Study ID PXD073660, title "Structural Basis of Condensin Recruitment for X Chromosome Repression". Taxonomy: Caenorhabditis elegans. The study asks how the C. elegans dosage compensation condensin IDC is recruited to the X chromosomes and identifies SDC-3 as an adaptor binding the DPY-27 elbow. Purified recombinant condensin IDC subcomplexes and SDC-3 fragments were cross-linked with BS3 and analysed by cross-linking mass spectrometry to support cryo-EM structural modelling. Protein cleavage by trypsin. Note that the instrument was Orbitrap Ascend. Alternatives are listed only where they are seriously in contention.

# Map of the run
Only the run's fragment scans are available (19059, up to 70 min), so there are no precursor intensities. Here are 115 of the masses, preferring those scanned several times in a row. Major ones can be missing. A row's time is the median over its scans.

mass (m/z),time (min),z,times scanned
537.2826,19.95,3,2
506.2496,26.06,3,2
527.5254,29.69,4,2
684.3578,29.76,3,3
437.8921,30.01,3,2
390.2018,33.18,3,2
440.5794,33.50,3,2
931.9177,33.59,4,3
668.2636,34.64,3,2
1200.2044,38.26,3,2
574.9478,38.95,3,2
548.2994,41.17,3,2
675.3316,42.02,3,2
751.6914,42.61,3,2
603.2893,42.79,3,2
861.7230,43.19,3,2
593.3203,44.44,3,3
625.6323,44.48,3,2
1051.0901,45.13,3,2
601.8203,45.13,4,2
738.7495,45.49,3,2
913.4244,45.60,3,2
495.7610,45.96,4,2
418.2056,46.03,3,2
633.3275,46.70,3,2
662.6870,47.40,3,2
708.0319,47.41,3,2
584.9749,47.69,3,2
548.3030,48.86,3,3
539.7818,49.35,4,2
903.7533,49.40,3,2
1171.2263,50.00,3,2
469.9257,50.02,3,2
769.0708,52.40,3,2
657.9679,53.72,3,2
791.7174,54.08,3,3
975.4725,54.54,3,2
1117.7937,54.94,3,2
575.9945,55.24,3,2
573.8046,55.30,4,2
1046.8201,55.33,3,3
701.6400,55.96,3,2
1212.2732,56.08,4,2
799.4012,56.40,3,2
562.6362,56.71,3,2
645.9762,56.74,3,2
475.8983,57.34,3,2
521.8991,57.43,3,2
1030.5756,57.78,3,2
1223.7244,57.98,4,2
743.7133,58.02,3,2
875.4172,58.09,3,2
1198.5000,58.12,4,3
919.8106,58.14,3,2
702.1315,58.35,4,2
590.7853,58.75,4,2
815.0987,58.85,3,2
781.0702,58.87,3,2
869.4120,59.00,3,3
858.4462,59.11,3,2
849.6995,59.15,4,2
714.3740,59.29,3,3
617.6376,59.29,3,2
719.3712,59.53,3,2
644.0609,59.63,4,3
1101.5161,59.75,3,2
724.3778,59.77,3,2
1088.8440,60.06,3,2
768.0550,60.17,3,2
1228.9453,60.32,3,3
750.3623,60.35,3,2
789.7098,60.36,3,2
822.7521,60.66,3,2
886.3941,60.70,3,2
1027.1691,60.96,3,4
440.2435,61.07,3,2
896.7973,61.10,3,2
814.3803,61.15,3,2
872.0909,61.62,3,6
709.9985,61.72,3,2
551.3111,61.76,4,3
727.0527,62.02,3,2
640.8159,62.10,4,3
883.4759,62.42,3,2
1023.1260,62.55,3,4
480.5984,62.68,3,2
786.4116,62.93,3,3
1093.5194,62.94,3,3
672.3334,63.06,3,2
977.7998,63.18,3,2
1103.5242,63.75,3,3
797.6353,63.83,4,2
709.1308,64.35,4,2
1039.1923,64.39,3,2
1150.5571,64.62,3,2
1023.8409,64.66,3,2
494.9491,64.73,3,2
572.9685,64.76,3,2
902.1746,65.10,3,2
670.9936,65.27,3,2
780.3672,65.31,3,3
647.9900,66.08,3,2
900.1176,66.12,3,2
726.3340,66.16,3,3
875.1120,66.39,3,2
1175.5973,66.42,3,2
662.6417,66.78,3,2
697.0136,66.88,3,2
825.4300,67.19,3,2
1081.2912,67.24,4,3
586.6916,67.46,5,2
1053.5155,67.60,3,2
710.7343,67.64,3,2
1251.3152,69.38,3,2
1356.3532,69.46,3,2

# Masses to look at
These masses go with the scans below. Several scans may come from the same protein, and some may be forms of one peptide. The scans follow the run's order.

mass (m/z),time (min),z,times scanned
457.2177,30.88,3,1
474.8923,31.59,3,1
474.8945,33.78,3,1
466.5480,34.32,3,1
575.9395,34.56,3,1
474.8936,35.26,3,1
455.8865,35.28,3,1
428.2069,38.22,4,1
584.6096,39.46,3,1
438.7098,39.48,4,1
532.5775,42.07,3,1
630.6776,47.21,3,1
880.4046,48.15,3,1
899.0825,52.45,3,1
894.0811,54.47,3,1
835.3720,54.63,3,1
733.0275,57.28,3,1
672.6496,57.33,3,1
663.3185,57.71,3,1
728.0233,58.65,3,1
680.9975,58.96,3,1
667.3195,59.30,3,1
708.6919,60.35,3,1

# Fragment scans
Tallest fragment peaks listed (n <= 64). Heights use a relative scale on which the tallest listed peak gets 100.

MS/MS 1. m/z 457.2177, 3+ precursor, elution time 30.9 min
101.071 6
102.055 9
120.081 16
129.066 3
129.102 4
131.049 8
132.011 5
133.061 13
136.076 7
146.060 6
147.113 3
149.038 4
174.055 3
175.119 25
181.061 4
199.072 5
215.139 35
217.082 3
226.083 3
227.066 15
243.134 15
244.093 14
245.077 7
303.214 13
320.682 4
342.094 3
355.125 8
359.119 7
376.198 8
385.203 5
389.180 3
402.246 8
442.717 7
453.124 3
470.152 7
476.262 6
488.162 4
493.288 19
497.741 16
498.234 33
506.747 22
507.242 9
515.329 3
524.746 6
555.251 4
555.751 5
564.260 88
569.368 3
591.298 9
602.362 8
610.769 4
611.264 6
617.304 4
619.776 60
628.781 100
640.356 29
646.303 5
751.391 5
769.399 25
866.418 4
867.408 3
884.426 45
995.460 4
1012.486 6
Ions assigned: y1 175.119, y2 303.214, y3 493.288, y4 640.356, y4^2 320.682, y5 769.399, y5^2 385.203, y6 884.426, y6^2 442.717, y7 1012.486, y7^2 506.747, y8^2 564.260, y9^2 628.781, b2 243.134, y3-NH3 476.262, y5-H2O 751.391, y5-H2O^2 376.198, y6-H2O 866.418, y6-NH3 867.408, y7-NH3 995.460, y7-H2O^2 497.741, y7-NH3^2 498.234, y8-H2O^2 555.251, y8-NH3^2 555.751, y9-H2O^2 619.776, a2 215.139, int(ED-CO) 217.082, int(ED-H2O) 227.066, int(DQ) 244.093, int(ED) 245.077, int(DQD) 359.119, int(EDQD) 488.162, imm(Q) 101.071, imm(E) 102.055, imm(F) 120.081
ID: IEDQDEFW(+3.99)KR
Confidence: strong
Alternatives: none close
Protein: Condensin complex subunit dpy-26 (dpy-26, G5EGE9)

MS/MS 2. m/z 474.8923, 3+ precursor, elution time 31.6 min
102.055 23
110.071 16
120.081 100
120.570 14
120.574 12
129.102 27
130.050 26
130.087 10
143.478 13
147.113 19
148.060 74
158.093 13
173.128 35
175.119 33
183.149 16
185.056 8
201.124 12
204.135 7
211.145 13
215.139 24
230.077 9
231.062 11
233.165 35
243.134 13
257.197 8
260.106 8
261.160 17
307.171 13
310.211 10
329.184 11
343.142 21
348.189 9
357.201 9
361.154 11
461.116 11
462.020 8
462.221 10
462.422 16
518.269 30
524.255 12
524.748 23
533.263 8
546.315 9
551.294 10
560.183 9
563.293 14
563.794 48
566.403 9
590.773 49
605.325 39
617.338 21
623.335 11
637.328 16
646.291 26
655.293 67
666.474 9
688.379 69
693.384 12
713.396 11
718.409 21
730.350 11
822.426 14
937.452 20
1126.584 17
Compared with scan 1, the neutral mass is about 53.02 Da heavier. The peaks in common include that scan's b2 and y1. Moved by the same mass, divided by the ion's charge: scan 1's y3 to 546.315, y4 to 693.384, y5 to 822.426, y6 to 937.452, y7^2 to 533.263.
Ions assigned: y1 175.119, y3 546.315, y4 693.384, y5 822.426, y6 937.452, y7^2 533.263, y8^2 590.773, y9^2 655.293, b2 243.134, y1-NH3 158.093, y7-H2O^2 524.255, y7-NH3^2 524.748, y9-H2O^2 646.291, a2 215.139, imm(E) 102.055, imm(F) 120.081
ID: IEDQDEFWK(+57.02)R
Confidence: moderate
Alternatives: none close
Protein: Condensin complex subunit dpy-26 (dpy-26, G5EGE9), if the peptide is right

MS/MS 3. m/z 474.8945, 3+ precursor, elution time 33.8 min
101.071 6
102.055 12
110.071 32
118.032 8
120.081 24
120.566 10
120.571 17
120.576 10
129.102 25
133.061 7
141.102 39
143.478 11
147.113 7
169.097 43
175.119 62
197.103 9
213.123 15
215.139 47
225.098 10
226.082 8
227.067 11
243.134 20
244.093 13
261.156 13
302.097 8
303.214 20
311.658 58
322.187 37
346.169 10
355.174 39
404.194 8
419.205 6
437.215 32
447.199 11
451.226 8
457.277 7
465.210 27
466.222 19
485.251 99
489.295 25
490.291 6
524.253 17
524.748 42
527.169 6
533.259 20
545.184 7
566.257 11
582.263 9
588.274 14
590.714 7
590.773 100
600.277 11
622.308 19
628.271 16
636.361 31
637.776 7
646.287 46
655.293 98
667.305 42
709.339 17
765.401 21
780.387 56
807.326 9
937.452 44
Against scan 1, the neutral mass is about 53.03 Da heavier. Recurring here: scan 1's b2, y1 and y2. Shifted by that mass, divided by the ion's charge: scan 1's y6 to 937.452, y7^2 to 533.259, y8^2 to 590.773, y9^2 to 655.293.
Ions assigned: y1 175.119, y2 303.214, y3 489.295, y4 636.361, y5 765.401, y6 937.452, y7^2 533.259, y8^2 590.773, y9^2 655.293, b2 243.134, y7-H2O^2 524.253, y7-NH3^2 524.748, y8-NH3^2 582.263, y9-H2O^2 646.287, a2 215.139, int(DQ) 244.093, int(D(+57.02)E) 302.097, int(EDQD(+57.02)) 545.184, imm(Q) 101.071, imm(E) 102.055, imm(F) 120.081
ID: IEDQD(+57.02)EFWKR
Confidence: moderate
Alternatives: none close
Protein: Condensin complex subunit dpy-26 (dpy-26, G5EGE9), if the peptide is right

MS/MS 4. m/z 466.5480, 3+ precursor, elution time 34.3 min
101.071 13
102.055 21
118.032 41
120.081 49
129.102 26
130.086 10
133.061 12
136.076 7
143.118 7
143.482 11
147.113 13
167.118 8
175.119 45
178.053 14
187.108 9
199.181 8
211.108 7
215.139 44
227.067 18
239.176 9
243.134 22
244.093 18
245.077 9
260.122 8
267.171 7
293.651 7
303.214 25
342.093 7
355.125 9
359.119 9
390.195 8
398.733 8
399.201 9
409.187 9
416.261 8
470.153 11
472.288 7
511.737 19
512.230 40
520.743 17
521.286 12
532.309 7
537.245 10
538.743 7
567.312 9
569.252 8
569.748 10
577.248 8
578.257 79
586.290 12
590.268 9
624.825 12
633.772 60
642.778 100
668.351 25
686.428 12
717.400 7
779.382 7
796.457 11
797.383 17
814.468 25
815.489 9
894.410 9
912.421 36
Relative to scan 1, this peptide measures about 27.99 Da heavier. Shared peaks include that scan's b2, y1 and y2. Shifted by that mass, divided by the ion's charge: scan 1's y3 to 521.286, y4 to 668.351, y5^2 to 399.201, y6 to 912.421, y7^2 to 520.743.
Ions assigned: y1 175.119, y2 303.214, y3 521.286, y4 668.351, y5^2 399.201, y6 912.421, y7^2 520.743, y8^2 578.257, y9^2 642.778, b2 243.134, y5-H2O 779.382, y5-H2O^2 390.195, y6-H2O 894.410, y7-H2O^2 511.737, y7-NH3^2 512.230, y8-H2O^2 569.252, y8-NH3^2 569.748, y9-H2O^2 633.772, a2 215.139, int(ED-H2O) 227.067, int(DQ) 244.093, int(ED) 245.077, int(DQD) 359.119, imm(Q) 101.071, imm(E) 102.055, imm(F) 120.081
ID: IEDQDEFW(+31.99)KR
Confidence: strong
Alternatives: none close
Protein: Condensin complex subunit dpy-26 (dpy-26, G5EGE9)

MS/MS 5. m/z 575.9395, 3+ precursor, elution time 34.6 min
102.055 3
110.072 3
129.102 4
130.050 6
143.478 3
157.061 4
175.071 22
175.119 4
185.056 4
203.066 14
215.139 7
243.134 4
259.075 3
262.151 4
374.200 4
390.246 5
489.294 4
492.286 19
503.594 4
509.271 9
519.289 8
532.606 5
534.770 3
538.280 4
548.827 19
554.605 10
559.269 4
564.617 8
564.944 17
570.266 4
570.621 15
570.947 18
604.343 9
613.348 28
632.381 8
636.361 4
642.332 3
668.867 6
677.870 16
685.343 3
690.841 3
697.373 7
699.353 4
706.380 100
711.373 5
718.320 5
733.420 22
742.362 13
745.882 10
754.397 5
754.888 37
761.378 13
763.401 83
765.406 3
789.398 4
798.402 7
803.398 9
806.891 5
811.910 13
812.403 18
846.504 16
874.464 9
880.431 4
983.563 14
Ions assigned: y1 175.119, y3 489.294, y4 636.361, y5 765.406, y6 880.431, y11^2 761.378, b6 718.320, y5-H2O^2 374.200, precursor-CH4SO^3 554.605, precursor-NH3^3 570.266, imm(E) 102.055
ID: M(+15.99)GRIEDQDEFWKR
Confidence: strong
Alternatives: none close
Protein: Condensin complex subunit dpy-26 (dpy-26, G5EGE9)
Probably mixed in: DSNGEEIHLTLESRK, charge 3, m/z 576.62; its peaks: b2 203.066, y3 390.246, y4 519.289, y6 733.420, y7 846.504, y8 983.563

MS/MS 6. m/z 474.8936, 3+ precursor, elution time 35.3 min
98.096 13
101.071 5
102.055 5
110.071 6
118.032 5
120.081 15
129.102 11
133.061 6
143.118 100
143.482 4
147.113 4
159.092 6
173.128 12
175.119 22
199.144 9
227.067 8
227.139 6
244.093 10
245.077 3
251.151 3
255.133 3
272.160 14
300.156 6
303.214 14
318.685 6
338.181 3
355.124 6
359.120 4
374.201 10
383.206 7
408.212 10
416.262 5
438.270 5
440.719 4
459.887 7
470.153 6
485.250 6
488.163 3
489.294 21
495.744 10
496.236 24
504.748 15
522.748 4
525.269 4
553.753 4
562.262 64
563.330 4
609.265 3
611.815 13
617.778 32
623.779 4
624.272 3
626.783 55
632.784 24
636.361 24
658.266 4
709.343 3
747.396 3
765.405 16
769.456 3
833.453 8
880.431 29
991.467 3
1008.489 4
Against scan 5, the neutral mass is about 303.14 Da lighter. Shared peaks include scan 5's y1, y3, y4, y5 and y6.
Ions assigned: y1 175.119, y2 303.214, y3 489.294, y4 636.361, y4^2 318.685, y5 765.405, y5^2 383.206, y6 880.431, y6^2 440.719, y7 1008.489, y7^2 504.748, y8^2 562.262, y9^2 626.783, b2 300.156, b5 658.266, y5-H2O 747.396, y5-H2O^2 374.201, y7-NH3 991.467, y7-H2O^2 495.744, y7-NH3^2 496.236, y8-NH3^2 553.753, y9-H2O^2 617.778, a1 143.118, a2 272.160, int(ED-H2O) 227.067, int(DQ) 244.093, int(ED) 245.077, int(DQD) 359.120, int(EDQD) 488.163, imm(Q) 101.071, imm(E) 102.055, imm(F) 120.081, imm(W) 159.092
ID: (+57.02)-IEDQDEFWKR
Confidence: strong
Alternatives: none close
Protein: Condensin complex subunit dpy-26 (dpy-26, G5EGE9)

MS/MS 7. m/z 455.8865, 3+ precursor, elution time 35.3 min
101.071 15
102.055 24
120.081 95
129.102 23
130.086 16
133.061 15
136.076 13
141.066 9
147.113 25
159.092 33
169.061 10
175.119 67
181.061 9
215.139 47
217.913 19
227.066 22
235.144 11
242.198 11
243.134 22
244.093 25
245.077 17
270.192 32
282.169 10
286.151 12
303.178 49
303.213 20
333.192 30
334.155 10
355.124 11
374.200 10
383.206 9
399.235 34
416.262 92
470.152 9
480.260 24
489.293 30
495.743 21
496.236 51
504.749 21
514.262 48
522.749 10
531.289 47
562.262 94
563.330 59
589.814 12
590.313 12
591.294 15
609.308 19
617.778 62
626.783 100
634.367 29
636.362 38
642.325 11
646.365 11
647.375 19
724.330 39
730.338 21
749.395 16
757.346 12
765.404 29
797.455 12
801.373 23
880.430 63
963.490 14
Against scan 6, this peptide measures about 57.02 Da lighter. Shared peaks include that scan's y3, y4, y5, y5^2, y6, y7^2, y8^2 and y9^2. Shifted by that mass: that scan's b2 to 243.134.
Ions assigned: y1 175.119, y2 303.213, y3 489.293, y4 636.362, y5 765.404, y5^2 383.206, y6 880.430, y7^2 504.749, y8^2 562.262, y9^2 626.783, b2 243.134, y5-H2O^2 374.200, y7-H2O^2 495.743, y7-NH3^2 496.236, y9-H2O^2 617.778, a2 215.139, int(ED-H2O) 227.066, int(DQ) 244.093, int(ED) 245.077, int(FW) 334.155, int(EFWK) 591.294, imm(Q) 101.071, imm(E) 102.055, imm(F) 120.081, imm(W) 159.092
ID: IEDQDEFWKR
Confidence: very strong
Alternatives: none close
Protein: Condensin complex subunit dpy-26 (dpy-26, G5EGE9)
Probably mixed in: ANSKDVDAFLQR, charge 3, m/z 455.24; its peaks: y2 303.178, y3 416.262, y4 563.330, y5 634.367, b7 730.338, y6 749.395, b8 801.373, y8 963.490

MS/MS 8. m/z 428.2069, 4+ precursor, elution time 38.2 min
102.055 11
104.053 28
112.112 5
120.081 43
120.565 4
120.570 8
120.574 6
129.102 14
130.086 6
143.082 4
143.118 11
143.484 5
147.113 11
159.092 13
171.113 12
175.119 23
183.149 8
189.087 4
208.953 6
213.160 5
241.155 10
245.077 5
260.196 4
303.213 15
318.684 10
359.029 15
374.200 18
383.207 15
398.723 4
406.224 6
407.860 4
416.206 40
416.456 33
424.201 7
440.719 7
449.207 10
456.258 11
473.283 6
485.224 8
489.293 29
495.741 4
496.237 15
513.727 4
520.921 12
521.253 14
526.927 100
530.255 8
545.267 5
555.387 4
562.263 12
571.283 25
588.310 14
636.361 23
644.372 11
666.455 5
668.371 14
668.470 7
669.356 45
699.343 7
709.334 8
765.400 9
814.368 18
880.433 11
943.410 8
Relative to scan 5, this peptide measures about 16.00 Da lighter. The peaks in common include that scan's y1, y3, y4, y5 and y6.
Ions assigned: y1 175.119, y2 303.213, y3 489.293, y4 636.361, y4^2 318.684, y5 765.400, y5^2 383.207, y6 880.433, y6^2 440.719, y8^2 562.263, y12^3 526.927, y5-H2O^2 374.200, y7-H2O^2 495.741, y7-NH3^2 496.237, int(ED) 245.077, int(GRIE) 456.258, imm(E) 102.055, imm(M) 104.053, imm(F) 120.081, imm(W) 159.092
ID: MGRIEDQDEFWKR
Confidence: very strong
Alternatives: none close
Protein: Condensin complex subunit dpy-26 (dpy-26, G5EGE9)

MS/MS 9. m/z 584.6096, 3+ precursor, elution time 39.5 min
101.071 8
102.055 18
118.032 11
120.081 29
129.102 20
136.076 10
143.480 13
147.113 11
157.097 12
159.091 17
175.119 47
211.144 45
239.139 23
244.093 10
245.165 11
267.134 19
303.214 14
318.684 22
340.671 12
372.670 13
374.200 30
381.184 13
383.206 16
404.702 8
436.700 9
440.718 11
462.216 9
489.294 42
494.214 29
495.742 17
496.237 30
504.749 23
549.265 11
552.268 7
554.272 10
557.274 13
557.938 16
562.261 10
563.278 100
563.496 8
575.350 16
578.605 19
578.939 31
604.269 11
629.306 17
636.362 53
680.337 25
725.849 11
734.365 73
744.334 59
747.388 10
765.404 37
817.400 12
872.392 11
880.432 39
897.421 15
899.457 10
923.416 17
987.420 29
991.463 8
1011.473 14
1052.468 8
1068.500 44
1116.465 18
Ions assigned: y1 175.119, y2 303.214, y3 489.294, y4 636.362, y4^2 318.684, y5 765.404, y5^2 383.206, y6 880.432, y6^2 440.718, y7^2 504.749, y8^2 562.261, b5 629.306, b6 744.334, b6^2 372.670, b7 872.392, b7^2 436.700, b8 987.420, b8^2 494.214, b9 1116.465, y5-H2O 747.388, y5-H2O^2 374.200, y7-NH3 991.463, y7-H2O^2 495.742, y7-NH3^2 496.237, precursor-H2O^3 578.605, precursor-NH3^3 578.939, int(DQ) 244.093, imm(Q) 101.071, imm(E) 102.055, imm(F) 120.081, imm(W) 159.091
ID: (+42.01)-MGRIEDQDEFWKR
Confidence: weak
Alternatives: none close
Protein: Condensin complex subunit dpy-26 (dpy-26, G5EGE9), if the peptide is right

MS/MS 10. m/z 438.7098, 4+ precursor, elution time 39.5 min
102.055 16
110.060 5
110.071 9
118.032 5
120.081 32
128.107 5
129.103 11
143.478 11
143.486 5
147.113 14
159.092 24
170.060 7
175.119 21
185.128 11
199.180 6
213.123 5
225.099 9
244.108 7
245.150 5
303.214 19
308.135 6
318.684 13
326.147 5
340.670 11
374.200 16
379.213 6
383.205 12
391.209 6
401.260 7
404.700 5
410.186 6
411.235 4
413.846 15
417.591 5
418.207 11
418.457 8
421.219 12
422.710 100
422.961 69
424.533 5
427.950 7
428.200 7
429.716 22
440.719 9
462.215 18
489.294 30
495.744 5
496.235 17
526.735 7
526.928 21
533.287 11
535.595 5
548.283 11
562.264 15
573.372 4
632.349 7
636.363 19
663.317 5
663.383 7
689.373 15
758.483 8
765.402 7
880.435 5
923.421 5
Against scan 5, this peptide measures about 26.01 Da heavier. Shared peaks include that scan's y1, y3, y4, y5 and y6.
Ions assigned: y1 175.119, y2 303.214, y3 489.294, y3^2 245.150, y4 636.363, y4^2 318.684, y5 765.402, y5^2 383.205, y6 880.435, y6^2 440.719, y8^2 562.264, y12^3 526.928, y5-H2O^2 374.200, y7-H2O^2 495.744, y7-NH3^2 496.235, b8-CH4SO 923.421, precursor-CH4SO^4 422.710, imm(E) 102.055, imm(F) 120.081, imm(W) 159.092, precursor-CH4SO^4 13C 422.961
ID: (+26.02)-M(+15.99)GRIEDQDEFWKR
Confidence: strong
Alternatives: none close
Protein: Condensin complex subunit dpy-26 (dpy-26, G5EGE9)

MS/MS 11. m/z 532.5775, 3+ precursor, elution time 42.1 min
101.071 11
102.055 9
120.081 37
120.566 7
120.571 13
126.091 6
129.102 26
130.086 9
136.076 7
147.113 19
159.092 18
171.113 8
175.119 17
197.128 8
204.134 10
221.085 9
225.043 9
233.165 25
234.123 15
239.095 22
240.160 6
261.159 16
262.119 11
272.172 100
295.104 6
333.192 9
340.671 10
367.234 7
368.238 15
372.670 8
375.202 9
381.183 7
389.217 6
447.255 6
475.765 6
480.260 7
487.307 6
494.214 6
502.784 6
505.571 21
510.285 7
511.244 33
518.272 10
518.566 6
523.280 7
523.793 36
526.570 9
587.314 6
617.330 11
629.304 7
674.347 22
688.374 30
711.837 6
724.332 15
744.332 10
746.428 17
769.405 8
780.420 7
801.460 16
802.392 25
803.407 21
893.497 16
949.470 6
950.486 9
Compared with scan 10, this peptide measures about 156.10 Da lighter. Moved by the same mass: that scan's y2 to 147.113 (y1 here), y3 to 333.192 (y2 here), y4 to 480.260 (y3 here), y6 to 724.332 (y5 here).
Ions assigned: y1 147.113, y2 333.192, y3 480.260, y5 724.332, y11^2 711.837, b5 629.304, b6 744.332, b6^2 372.670, b8^2 494.214, y1-H2O 129.102, y1-NH3 130.086, precursor-H2O^3 526.570, imm(Q) 101.071, imm(E) 102.055, imm(F) 120.081, imm(W) 159.092
ID: (+42.01)-MGRIEDQDEFWK
Confidence: moderate
Alternatives: none close
Protein: Condensin complex subunit dpy-26 (dpy-26, G5EGE9), if the peptide is right

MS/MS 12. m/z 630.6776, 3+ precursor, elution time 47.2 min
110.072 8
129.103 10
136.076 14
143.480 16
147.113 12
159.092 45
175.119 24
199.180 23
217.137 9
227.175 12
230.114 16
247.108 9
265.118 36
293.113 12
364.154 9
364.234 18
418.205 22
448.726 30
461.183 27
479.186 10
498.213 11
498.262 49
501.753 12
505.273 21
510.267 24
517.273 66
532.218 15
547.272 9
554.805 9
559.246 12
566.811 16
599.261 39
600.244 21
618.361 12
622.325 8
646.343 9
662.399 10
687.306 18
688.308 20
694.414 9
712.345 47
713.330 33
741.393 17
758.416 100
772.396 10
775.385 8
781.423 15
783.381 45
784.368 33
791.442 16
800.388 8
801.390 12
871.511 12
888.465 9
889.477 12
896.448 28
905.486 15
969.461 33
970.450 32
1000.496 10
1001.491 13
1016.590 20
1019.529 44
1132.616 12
Ions assigned: y1 175.119, y3 418.205, y4 517.273, y6 758.416, b2 227.175, b3 364.234, b6 662.399, b7 791.442, b8 905.486, b9 1019.529, b9^2 510.267, b10 1132.616, b10^2 566.811, y6-NH3 741.393, b8-NH3 888.465, b9-NH3^2 501.753, b11-NH3^2 622.325, a2 199.180, imm(H) 110.072
ID: LLHIANENNLQIVQDR
Confidence: very strong
Alternatives: none close
Protein: Condensin complex subunit dpy-26 (dpy-26, G5EGE9)

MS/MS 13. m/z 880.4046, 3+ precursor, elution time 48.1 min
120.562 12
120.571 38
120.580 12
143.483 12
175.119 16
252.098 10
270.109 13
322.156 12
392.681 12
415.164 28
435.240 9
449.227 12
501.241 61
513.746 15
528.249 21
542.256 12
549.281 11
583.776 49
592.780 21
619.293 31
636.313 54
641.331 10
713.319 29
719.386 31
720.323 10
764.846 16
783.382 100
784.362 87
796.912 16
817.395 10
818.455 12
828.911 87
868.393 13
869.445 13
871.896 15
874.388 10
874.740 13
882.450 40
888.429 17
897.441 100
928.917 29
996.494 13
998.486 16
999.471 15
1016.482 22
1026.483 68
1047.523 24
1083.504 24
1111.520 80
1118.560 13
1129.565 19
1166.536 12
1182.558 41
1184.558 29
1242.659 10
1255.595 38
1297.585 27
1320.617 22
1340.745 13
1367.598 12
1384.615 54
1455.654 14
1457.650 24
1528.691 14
Ions assigned: y1 175.119, y2 322.156, y3 435.240, y4 549.281, y5 636.313, y6 783.382, y7 882.450, y8 996.494, y9 1111.520, y10 1182.558, y11 1297.585, y12 1384.615, y13 1455.654, b4 501.241, b6 713.319, b7 784.362, b7^2 392.681, b8 897.441, b8^2 449.227, b9 1026.483, b9^2 513.746, b10 1083.504, b10^2 542.256, b11 1184.558, b11^2 592.780, b12 1255.595, b14 1457.650, b15 1528.691, b15^2 764.846, b18^2 928.917, y5-NH3 619.293, y6-CH4SO 719.386, y7-CH4SO 818.455, y9-CH4SO 1047.523, y10-CH4SO 1118.560, y12-CH4SO 1320.617, y12-NH3 1367.598, b11-H2O 1166.536, b11-H2O^2 583.776, b14-H2O^2 720.323, a8 869.445, a9 998.486
ID: RTQDPDAIEGTASDAN(+0.98)NVFSNLM(+15.99)R
Confidence: strong
Alternatives: RTQDPDAIEGTASDANN(+0.98)VFSNLM(+15.99)R [very weak]
Protein: Condensin complex subunit dpy-26 (dpy-26, G5EGE9)

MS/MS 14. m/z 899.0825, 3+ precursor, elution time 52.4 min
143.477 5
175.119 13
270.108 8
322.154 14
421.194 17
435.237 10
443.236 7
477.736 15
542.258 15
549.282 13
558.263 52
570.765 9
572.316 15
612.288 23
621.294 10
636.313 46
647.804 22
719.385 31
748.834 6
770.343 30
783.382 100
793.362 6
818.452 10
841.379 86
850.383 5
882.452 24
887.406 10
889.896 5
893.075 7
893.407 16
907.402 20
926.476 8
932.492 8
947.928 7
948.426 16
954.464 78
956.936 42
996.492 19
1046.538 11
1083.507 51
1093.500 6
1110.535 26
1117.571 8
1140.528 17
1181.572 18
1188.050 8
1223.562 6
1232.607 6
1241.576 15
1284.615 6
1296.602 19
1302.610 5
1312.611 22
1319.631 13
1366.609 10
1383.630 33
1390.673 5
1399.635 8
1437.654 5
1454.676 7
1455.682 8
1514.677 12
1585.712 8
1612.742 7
Ions assigned: y1 175.119, y2 322.154, y3 435.237, y4 549.282, y5 636.313, y6 783.382, y7 882.452, y8 996.492, y9 1110.535, y10 1181.572, y11 1296.602, y12 1383.630, y13 1454.676, y15 1612.742, b3 443.236, b4 558.263, b6 770.343, b7 841.379, b7^2 421.194, b8 954.464, b8^2 477.736, b9 1083.507, b9^2 542.258, b10 1140.528, b10^2 570.765, b11 1241.576, b11^2 621.294, b12 1312.611, b13 1399.635, b14 1514.677, b15 1585.712, b15^2 793.362, b16^2 850.383, b17^2 907.402, b18^2 956.936, y5-CH4SO 572.316, y6-CH4SO 719.385, y7-CH4SO 818.452, y8-CH4SO 932.492, y9-CH4SO 1046.538, y9-NH3 1093.500, y10-CH4SO 1117.571, y11-CH4SO 1232.607, y12-CH4SO 1319.631, y12-NH3 1366.609, y13-CH4SO 1390.673, y13-NH3 1437.654, b11-H2O 1223.562, b11-H2O^2 612.288, b12-H2O^2 647.804, b14-H2O^2 748.834, b18-H2O^2 947.928, b18-NH3^2 948.426, a12 1284.615, precursor-H2O^3 893.075, precursor-NH3^3 893.407, y13 13C 1455.682
ID: (+57.02)-RTQDPDAIEGTASDANNVFSNLM(+15.99)R
Confidence: weak
Alternatives: RTQD(+57.02)PDAIEGTASDANNVFSNLM(+15.99)R [very weak]
Protein: Condensin complex subunit dpy-26 (dpy-26, G5EGE9), if the peptide is right

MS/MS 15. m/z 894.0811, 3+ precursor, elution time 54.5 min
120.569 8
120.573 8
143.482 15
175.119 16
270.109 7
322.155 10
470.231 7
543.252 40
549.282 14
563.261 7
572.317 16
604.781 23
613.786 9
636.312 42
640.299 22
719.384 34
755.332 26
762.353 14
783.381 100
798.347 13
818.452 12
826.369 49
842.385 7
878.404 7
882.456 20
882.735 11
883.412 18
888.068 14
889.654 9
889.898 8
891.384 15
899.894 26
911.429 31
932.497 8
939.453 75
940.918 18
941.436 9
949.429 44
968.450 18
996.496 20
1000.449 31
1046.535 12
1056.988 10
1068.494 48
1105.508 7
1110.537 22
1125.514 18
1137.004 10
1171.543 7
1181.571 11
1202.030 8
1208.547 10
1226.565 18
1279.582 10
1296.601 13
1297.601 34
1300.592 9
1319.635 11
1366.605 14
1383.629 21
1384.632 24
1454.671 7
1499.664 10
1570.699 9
Ions assigned: y1 175.119, y2 322.155, y4 549.282, y5 636.312, y6 783.381, y7 882.456, y8 996.496, y9 1110.537, y10 1181.571, y11 1296.601, y12 1383.629, y13 1454.671, b4 543.252, b5 640.299, b6 755.332, b7 826.369, b8 939.453, b8^2 470.231, b9 1068.494, b10 1125.514, b10^2 563.261, b11 1226.565, b11^2 613.786, b12 1297.601, b13 1384.632, b14 1499.664, b15 1570.699, b17^2 899.894, b18^2 949.429, y5-CH4SO 572.317, y6-CH4SO 719.384, y7-CH4SO 818.452, y8-CH4SO 932.497, y9-CH4SO 1046.535, y12-CH4SO 1319.635, b11-H2O 1208.547, b11-H2O^2 604.781, b12-H2O 1279.582, b17-NH3^2 891.384, b18-NH3^2 940.918
ID: (+42.01)-RTQDPDAIEGTASDANNVFSNLM(+15.99)R
Confidence: weak
Alternatives: none close
Protein: Condensin complex subunit dpy-26 (dpy-26, G5EGE9), if the peptide is right

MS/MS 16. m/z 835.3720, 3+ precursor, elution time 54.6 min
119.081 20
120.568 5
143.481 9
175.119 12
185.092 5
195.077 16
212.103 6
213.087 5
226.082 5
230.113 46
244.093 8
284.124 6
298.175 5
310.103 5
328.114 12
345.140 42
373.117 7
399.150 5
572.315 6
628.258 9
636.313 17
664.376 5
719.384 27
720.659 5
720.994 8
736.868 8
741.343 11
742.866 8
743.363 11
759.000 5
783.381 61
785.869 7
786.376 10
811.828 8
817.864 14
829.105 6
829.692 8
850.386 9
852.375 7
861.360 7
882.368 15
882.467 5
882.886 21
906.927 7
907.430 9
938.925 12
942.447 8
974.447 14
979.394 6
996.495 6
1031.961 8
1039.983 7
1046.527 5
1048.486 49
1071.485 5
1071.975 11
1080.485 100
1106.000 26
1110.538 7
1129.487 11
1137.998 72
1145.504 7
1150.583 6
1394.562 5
Compared with scan 13, the neutral mass is about 135.10 Da lighter. The peaks in common include that scan's y1, y5, y6 and y8.
Ions assigned: y1 175.119, y5 636.313, y6 783.381, y8 996.495, y9 1110.538, y17^2 938.925, y18^2 974.447, y19^2 1031.961, y20^2 1080.485, y20^3 720.659, y21^2 1137.998, y21^3 759.000, b2 230.113, b3 345.140, b6 628.258, b7 741.343, b14 1394.562, y5-CH4SO 572.315, y6-CH4SO 719.384, y17-CH4SO^2 906.927, y18-CH4SO^2 942.447, y20-CH4SO^2 1048.486, y20-H2O^2 1071.485, y20-NH3^2 1071.975, y21-CH4SO^2 1106.000, y21-NH3^2 1129.487, b2-H2O 212.103, b2-NH3 213.087, b3-NH3 328.114, precursor-NH3^3 829.692, int(QD) 244.093, int(PDA) 284.124, int(E(+21.98)GT) 310.103, int(DPDA) 399.150, y20^3 13C 720.994, y17-CH4SO^2 13C 907.430
ID: TQDPDAIEGTASDANNVFSNLM(+15.99)R + a sodium ion in place of a proton (+21.982 Da) (site open)
Confidence: strong
Alternatives: none close
Protein: Condensin complex subunit dpy-26 (dpy-26, G5EGE9)

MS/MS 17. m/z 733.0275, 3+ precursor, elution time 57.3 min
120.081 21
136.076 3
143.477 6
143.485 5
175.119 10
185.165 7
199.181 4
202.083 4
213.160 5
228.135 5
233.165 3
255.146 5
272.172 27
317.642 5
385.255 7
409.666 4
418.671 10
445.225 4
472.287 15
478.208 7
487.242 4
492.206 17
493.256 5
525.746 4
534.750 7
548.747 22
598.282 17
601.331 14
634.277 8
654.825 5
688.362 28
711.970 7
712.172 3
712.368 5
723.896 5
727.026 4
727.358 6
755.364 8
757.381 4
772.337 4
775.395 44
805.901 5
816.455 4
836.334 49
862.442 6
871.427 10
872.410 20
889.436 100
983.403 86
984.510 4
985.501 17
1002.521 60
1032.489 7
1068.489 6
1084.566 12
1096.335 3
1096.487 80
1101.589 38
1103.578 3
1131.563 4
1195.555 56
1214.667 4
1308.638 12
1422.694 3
Ions assigned: y1 175.119, y2 272.172, y3 385.255, y4 472.287, y5 601.331, y6 688.362, y7 775.395, y8 889.436, y8^2 445.225, y9 1002.521, y10 1101.589, y11 1214.667, b3 487.242, b4 634.277, b4^2 317.642, b6 836.334, b6^2 418.671, b7 983.403, b7^2 492.206, b8 1096.487, b8^2 548.747, b9 1195.555, b9^2 598.282, b10 1308.638, b10^2 654.825, b11 1422.694, b12^2 755.364, y2-NH3 255.146, y4-NH3^2 228.135, y7-H2O 757.381, y8-H2O 871.427, y8-NH3 872.410, y9-H2O 984.510, y9-NH3 985.501, y9-NH3^2 493.256, y10-NH3 1084.566, b6-CH4SO 772.337, b6-H2O^2 409.666, b8-CH4SO 1032.489, b9-CH4SO 1131.563, a8 1068.489, precursor-H2O^3 727.026, precursor-NH3^3 727.358, int(IV-CO) 185.165, int(NS) 202.083, int(IV) 213.160, imm(F) 120.081
ID: (+57.02)-RSWM(+15.99)SDFIVLNSSESLPR
Confidence: weak
Alternatives: none close
Protein: Condensin complex subunit dpy-26 (dpy-26, G5EGE9), if the peptide is right

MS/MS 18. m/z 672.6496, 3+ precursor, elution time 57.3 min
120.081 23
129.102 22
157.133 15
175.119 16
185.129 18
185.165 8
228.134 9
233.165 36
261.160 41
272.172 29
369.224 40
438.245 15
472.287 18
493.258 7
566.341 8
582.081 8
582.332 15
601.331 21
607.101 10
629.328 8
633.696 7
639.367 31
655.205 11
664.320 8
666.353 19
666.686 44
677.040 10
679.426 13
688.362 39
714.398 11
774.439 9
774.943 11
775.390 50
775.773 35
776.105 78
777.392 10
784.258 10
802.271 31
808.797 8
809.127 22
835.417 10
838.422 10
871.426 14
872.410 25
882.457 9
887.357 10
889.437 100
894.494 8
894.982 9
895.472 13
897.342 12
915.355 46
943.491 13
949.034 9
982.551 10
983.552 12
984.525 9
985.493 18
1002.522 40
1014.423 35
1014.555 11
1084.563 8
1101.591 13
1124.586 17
Ions assigned: y1 175.119, y2 272.172, y4 472.287, y5 601.331, y6 688.362, y7 775.390, y8 889.437, y9 1002.522, y10 1101.591, b5 655.205, b6 802.271, b7 915.355, b8 1014.423, y4-NH3^2 228.134, y8-H2O 871.426, y8-NH3 872.410, y9-NH3 985.493, y10-NH3 1084.563, b6-H2O 784.258, b7-H2O 897.342, a7 887.357, int(FI-CO) 233.165, int(FI) 261.160, imm(F) 120.081
ID: SW(+31.99)M(+15.99)SDFIVLNSSESLPR
Confidence: strong
Alternatives: none close
Protein: Condensin complex subunit dpy-26 (dpy-26, G5EGE9)

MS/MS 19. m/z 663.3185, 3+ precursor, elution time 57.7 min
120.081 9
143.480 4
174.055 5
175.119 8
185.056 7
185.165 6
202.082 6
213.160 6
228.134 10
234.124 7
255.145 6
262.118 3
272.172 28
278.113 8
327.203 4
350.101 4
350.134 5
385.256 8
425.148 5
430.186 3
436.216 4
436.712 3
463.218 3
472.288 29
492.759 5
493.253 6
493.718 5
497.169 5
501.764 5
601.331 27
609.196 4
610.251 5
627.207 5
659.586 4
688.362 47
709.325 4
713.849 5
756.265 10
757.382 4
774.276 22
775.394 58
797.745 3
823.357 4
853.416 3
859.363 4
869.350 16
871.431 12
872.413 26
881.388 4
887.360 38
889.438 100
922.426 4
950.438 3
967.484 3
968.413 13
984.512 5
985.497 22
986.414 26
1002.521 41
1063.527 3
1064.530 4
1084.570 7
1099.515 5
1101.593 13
Against scan 18, this peptide measures about 27.99 Da lighter. Recurring here: that scan's y2, y4, y5, y6, y7, y8, y9 and y10. Shifted by that mass: scan 18's b5 to 627.207, b6 to 774.276, b7 to 887.360.
Ions assigned: y1 175.119, y2 272.172, y3 385.256, y4 472.288, y5 601.331, y6 688.362, y7 775.394, y8 889.438, y9 1002.521, y9^2 501.764, y10 1101.593, b2 278.113, b3 425.148, b5 627.207, b6 774.276, b7 887.360, b9 1099.515, y2-NH3 255.145, y4-NH3^2 228.134, y7-H2O 757.382, y8-H2O 871.431, y8-NH3 872.413, y8-H2O^2 436.216, y8-NH3^2 436.712, y9-H2O 984.512, y9-NH3 985.497, y9-H2O^2 492.759, y9-NH3^2 493.253, y10-NH3 1084.570, b5-H2O 609.196, b6-H2O 756.265, b7-CH4SO 823.357, b7-H2O 869.350, b8-CH4SO 922.426, b8-H2O 968.413, a7 859.363, int(IV-CO) 185.165, int(NS) 202.082, int(IV) 213.160, int(VLN) 327.203, int(M(+15.99)SD) 350.101, int(SDF) 350.134, int(SDFI) 463.218, int(M(+15.99)SDF) 497.169, imm(F) 120.081
ID: SW(+3.99)M(+15.99)SDFIVLNSSESLPR
Confidence: strong
Alternatives: none close
Protein: Condensin complex subunit dpy-26 (dpy-26, G5EGE9)

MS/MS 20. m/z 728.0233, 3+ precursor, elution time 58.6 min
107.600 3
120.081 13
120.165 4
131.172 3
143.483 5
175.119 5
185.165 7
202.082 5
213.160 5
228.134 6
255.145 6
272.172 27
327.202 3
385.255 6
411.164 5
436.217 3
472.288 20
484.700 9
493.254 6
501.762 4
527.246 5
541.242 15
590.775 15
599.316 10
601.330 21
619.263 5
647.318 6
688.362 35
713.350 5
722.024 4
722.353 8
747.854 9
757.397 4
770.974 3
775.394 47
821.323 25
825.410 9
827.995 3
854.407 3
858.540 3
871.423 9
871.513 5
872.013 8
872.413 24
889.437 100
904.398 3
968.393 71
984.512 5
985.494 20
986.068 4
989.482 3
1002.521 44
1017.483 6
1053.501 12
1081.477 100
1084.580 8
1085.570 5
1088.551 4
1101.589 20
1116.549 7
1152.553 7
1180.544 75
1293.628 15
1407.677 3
Ions assigned: y1 175.119, y2 272.172, y3 385.255, y4 472.288, y5 601.330, y6 688.362, y7 775.394, y8 889.437, y9 1002.521, y9^2 501.762, y10 1101.589, b4 619.263, b6 821.323, b6^2 411.164, b7 968.393, b7^2 484.700, b8 1081.477, b8^2 541.242, b9 1180.544, b9^2 590.775, b10 1293.628, b10^2 647.318, b11 1407.677, b12^2 747.854, y2-NH3 255.145, y4-NH3^2 228.134, y8-H2O 871.423, y8-NH3 872.413, y8-H2O^2 436.217, y9-H2O 984.512, y9-NH3 985.494, y9-NH3^2 493.254, b7-CH4SO 904.398, b8-CH4SO 1017.483, b9-CH4SO 1116.549, a9 1152.553, precursor-H2O^3 722.024, precursor-NH3^3 722.353, int(IV-CO) 185.165, int(NS) 202.082, int(IV) 213.160, int(VLN) 327.202, imm(F) 120.081
ID: (+42.01)-RSWM(+15.99)SDFIVLNSSESLPR
Confidence: very weak
Alternatives: none close
Protein: Condensin complex subunit dpy-26 (dpy-26, G5EGE9), if the peptide is right

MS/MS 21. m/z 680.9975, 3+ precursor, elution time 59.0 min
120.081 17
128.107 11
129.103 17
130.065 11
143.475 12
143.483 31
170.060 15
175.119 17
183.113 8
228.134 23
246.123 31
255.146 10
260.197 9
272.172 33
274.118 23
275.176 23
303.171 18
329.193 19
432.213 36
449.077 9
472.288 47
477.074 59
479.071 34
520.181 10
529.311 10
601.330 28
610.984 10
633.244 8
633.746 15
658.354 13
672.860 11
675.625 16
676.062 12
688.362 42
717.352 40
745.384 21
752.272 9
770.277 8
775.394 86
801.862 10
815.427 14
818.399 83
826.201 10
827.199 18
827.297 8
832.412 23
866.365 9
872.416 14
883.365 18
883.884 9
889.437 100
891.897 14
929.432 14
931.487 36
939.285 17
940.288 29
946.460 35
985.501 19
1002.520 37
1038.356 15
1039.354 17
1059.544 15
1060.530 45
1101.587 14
Ions assigned: y1 175.119, y2 272.172, y4 472.288, y5 601.330, y6 688.362, y7 775.394, y8 889.437, y9 1002.520, y10 1101.587, b2 274.118, b6 827.297, y2-NH3 255.146, y4-NH3^2 228.134, y8-NH3 872.416, y9-NH3 985.501, y12-NH3^2 672.860, a2 246.123, imm(F) 120.081
ID: SWM(+15.99)SD(+57.02)FIVLNSSESLPR
Confidence: very weak
Alternatives: none close
Protein: Condensin complex subunit dpy-26 (dpy-26, G5EGE9), if the peptide is right

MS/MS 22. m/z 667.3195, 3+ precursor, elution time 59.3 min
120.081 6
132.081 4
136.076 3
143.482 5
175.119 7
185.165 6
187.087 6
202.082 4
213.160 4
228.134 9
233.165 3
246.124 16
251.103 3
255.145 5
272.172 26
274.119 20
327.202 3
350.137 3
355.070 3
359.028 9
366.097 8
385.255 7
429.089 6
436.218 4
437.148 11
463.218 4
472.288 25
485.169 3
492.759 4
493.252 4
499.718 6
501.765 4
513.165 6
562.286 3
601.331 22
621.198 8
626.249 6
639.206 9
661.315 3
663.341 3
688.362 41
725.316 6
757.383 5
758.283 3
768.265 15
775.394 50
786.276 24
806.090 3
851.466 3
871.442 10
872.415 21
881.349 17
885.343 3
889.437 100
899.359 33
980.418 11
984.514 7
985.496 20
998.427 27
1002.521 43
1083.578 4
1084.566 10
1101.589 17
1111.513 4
Compared with scan 18, this peptide measures about 15.99 Da lighter. Recurring here: that scan's y2, y4, y5, y6, y7, y8, y9 and y10. Moved by the same mass: scan 18's b5 to 639.206, b6 to 786.276, b7 to 899.359, b8 to 998.427.
Ions assigned: y1 175.119, y2 272.172, y3 385.255, y4 472.288, y5 601.331, y6 688.362, y7 775.394, y8 889.437, y9 1002.521, y9^2 501.765, y10 1101.589, b2 274.119, b3 437.148, b5 639.206, b6 786.276, b7 899.359, b8 998.427, b9 1111.513, y2-NH3 255.145, y4-NH3^2 228.134, y7-H2O 757.383, y8-NH3 872.415, y8-H2O^2 436.218, y9-H2O 984.514, y9-NH3 985.496, y9-H2O^2 492.759, y9-NH3^2 493.252, y10-H2O 1083.578, y10-NH3 1084.566, b5-H2O 621.198, b6-H2O 768.265, b7-H2O 881.349, b8-H2O 980.418, a2 246.124, a6 758.283, precursor-H2O^3 661.315, int(IV-CO) 185.165, int(NS) 202.082, int(IV) 213.160, int(VLN) 327.202, int(SDF) 350.137, int(M(+31.99)SD) 366.097, int(SDFI) 463.218, int(M(+31.99)SDF) 513.165, imm(F) 120.081
ID: SWM(+31.99)SDFIVLNSSESLPR
Confidence: strong
Alternatives: none close
Protein: Condensin complex subunit dpy-26 (dpy-26, G5EGE9)

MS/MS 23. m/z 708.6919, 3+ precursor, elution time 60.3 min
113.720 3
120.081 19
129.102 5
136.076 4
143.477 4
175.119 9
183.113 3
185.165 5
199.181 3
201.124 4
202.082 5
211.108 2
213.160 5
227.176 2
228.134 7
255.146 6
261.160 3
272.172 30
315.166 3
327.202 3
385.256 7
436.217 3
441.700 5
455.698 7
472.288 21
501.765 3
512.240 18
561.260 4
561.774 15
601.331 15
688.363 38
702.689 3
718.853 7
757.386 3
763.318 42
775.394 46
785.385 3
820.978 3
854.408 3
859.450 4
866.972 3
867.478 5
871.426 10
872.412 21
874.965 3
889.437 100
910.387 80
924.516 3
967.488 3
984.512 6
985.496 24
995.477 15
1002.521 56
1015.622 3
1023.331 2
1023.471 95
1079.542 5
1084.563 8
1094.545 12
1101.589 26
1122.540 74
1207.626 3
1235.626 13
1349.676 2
Compared with scan 22, the neutral mass is about 124.12 Da heavier. Shared peaks include scan 22's y4, y5, y6, y7, y8, y9, y9^2 and y10. Shifted by that mass: scan 22's b3 to 561.260 (b4 here), b5 to 763.318 (b6 here), b6 to 910.387 (b7 here), b7 to 1023.471 (b8 here), b8 to 1122.540 (b9 here).
Ions assigned: y1 175.119, y2 272.172, y3 385.256, y4 472.288, y5 601.331, y6 688.363, y7 775.394, y8 889.437, y9 1002.521, y9^2 501.765, y10 1101.589, b4 561.260, b6 763.318, b7 910.387, b7^2 455.698, b8 1023.471, b8^2 512.240, b9 1122.540, b9^2 561.774, b10 1235.626, b11 1349.676, b12^2 718.853, y2-NH3 255.146, y4-NH3^2 228.134, y7-H2O 757.386, y8-H2O 871.426, y8-NH3 872.412, y8-H2O^2 436.217, y9-H2O 984.512, y9-NH3 985.496, y10-NH3 1084.563, a8 995.477, a9 1094.545, a10 1207.626, precursor-H2O^3 702.689, int(SL-H2O) 183.113, int(IV-CO) 185.165, int(SL) 201.124, int(NS) 202.082, int(IV) 213.160, int(FI) 261.160, int(LNS) 315.166, int(VLN) 327.202, imm(F) 120.081
ID: RSWMSDFIVLNSSESLPR
Confidence: very strong
Alternatives: none close
Protein: Condensin complex subunit dpy-26 (dpy-26, G5EGE9)

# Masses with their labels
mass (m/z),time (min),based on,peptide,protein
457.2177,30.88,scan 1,IEDQDEFW(+3.99)KR,dpy-26
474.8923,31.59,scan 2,IEDQDEFWK(+57.02)R (uncertain),"dpy-26, if the peptide is right"
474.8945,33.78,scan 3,IEDQD(+57.02)EFWKR (uncertain),"dpy-26, if the peptide is right"
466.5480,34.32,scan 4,IEDQDEFW(+31.99)KR,dpy-26
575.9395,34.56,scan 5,M(+15.99)GRIEDQDEFWKR,dpy-26
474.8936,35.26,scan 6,(+57.02)-IEDQDEFWKR,dpy-26
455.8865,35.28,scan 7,IEDQDEFWKR,dpy-26
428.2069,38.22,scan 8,MGRIEDQDEFWKR,dpy-26
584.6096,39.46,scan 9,(+42.01)-MGRIEDQDEFWKR (only a guess),"dpy-26, if the peptide is right"
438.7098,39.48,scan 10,(+26.02)-M(+15.99)GRIEDQDEFWKR,dpy-26
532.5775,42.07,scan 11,(+42.01)-MGRIEDQDEFWK (uncertain),"dpy-26, if the peptide is right"
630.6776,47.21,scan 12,LLHIANENNLQIVQDR,dpy-26
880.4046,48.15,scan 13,RTQDPDAIEGTASDAN(+0.98)NVFSNLM(+15.99)R (site uncertain),dpy-26
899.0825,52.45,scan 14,(+57.02)-RTQDPDAIEGTASDANNVFSNLM(+15.99)R (only a guess),"dpy-26, if the peptide is right"
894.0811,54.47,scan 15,(+42.01)-RTQDPDAIEGTASDANNVFSNLM(+15.99)R (only a guess),"dpy-26, if the peptide is right"
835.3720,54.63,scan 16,TQDPDAIEGTASDANNVFSNLM(+15.99)R with a sodium ion in place of a proton (+21.982 Da); the site is not settled,dpy-26
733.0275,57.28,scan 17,(+57.02)-RSWM(+15.99)SDFIVLNSSESLPR (uncertain),"dpy-26, if the peptide is right"
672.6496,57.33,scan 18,SW(+31.99)M(+15.99)SDFIVLNSSESLPR,dpy-26
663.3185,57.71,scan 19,SW(+3.99)M(+15.99)SDFIVLNSSESLPR,dpy-26
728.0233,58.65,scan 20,(+42.01)-RSWM(+15.99)SDFIVLNSSESLPR (only a guess),"dpy-26, if the peptide is right"
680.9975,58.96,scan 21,SWM(+15.99)SD(+57.02)FIVLNSSESLPR (only a guess),"dpy-26, if the peptide is right"
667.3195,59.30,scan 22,SWM(+31.99)SDFIVLNSSESLPR,dpy-26
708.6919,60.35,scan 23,RSWMSDFIVLNSSESLPR,dpy-26

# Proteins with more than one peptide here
- Scans 1, 4, 5, 6, 7, 8, 10, 12, 13, 16, 18, 19, 22 and 23: 7 peptides of Condensin complex subunit dpy-26 (dpy-26, G5EGE9). These scans cover residues 1156-1171, 1174-1191 and 1195-1230 of its 1263 residues. Scans 2, 3, 9, 11, 14, 15, 17, 20 and 21 may belong here too.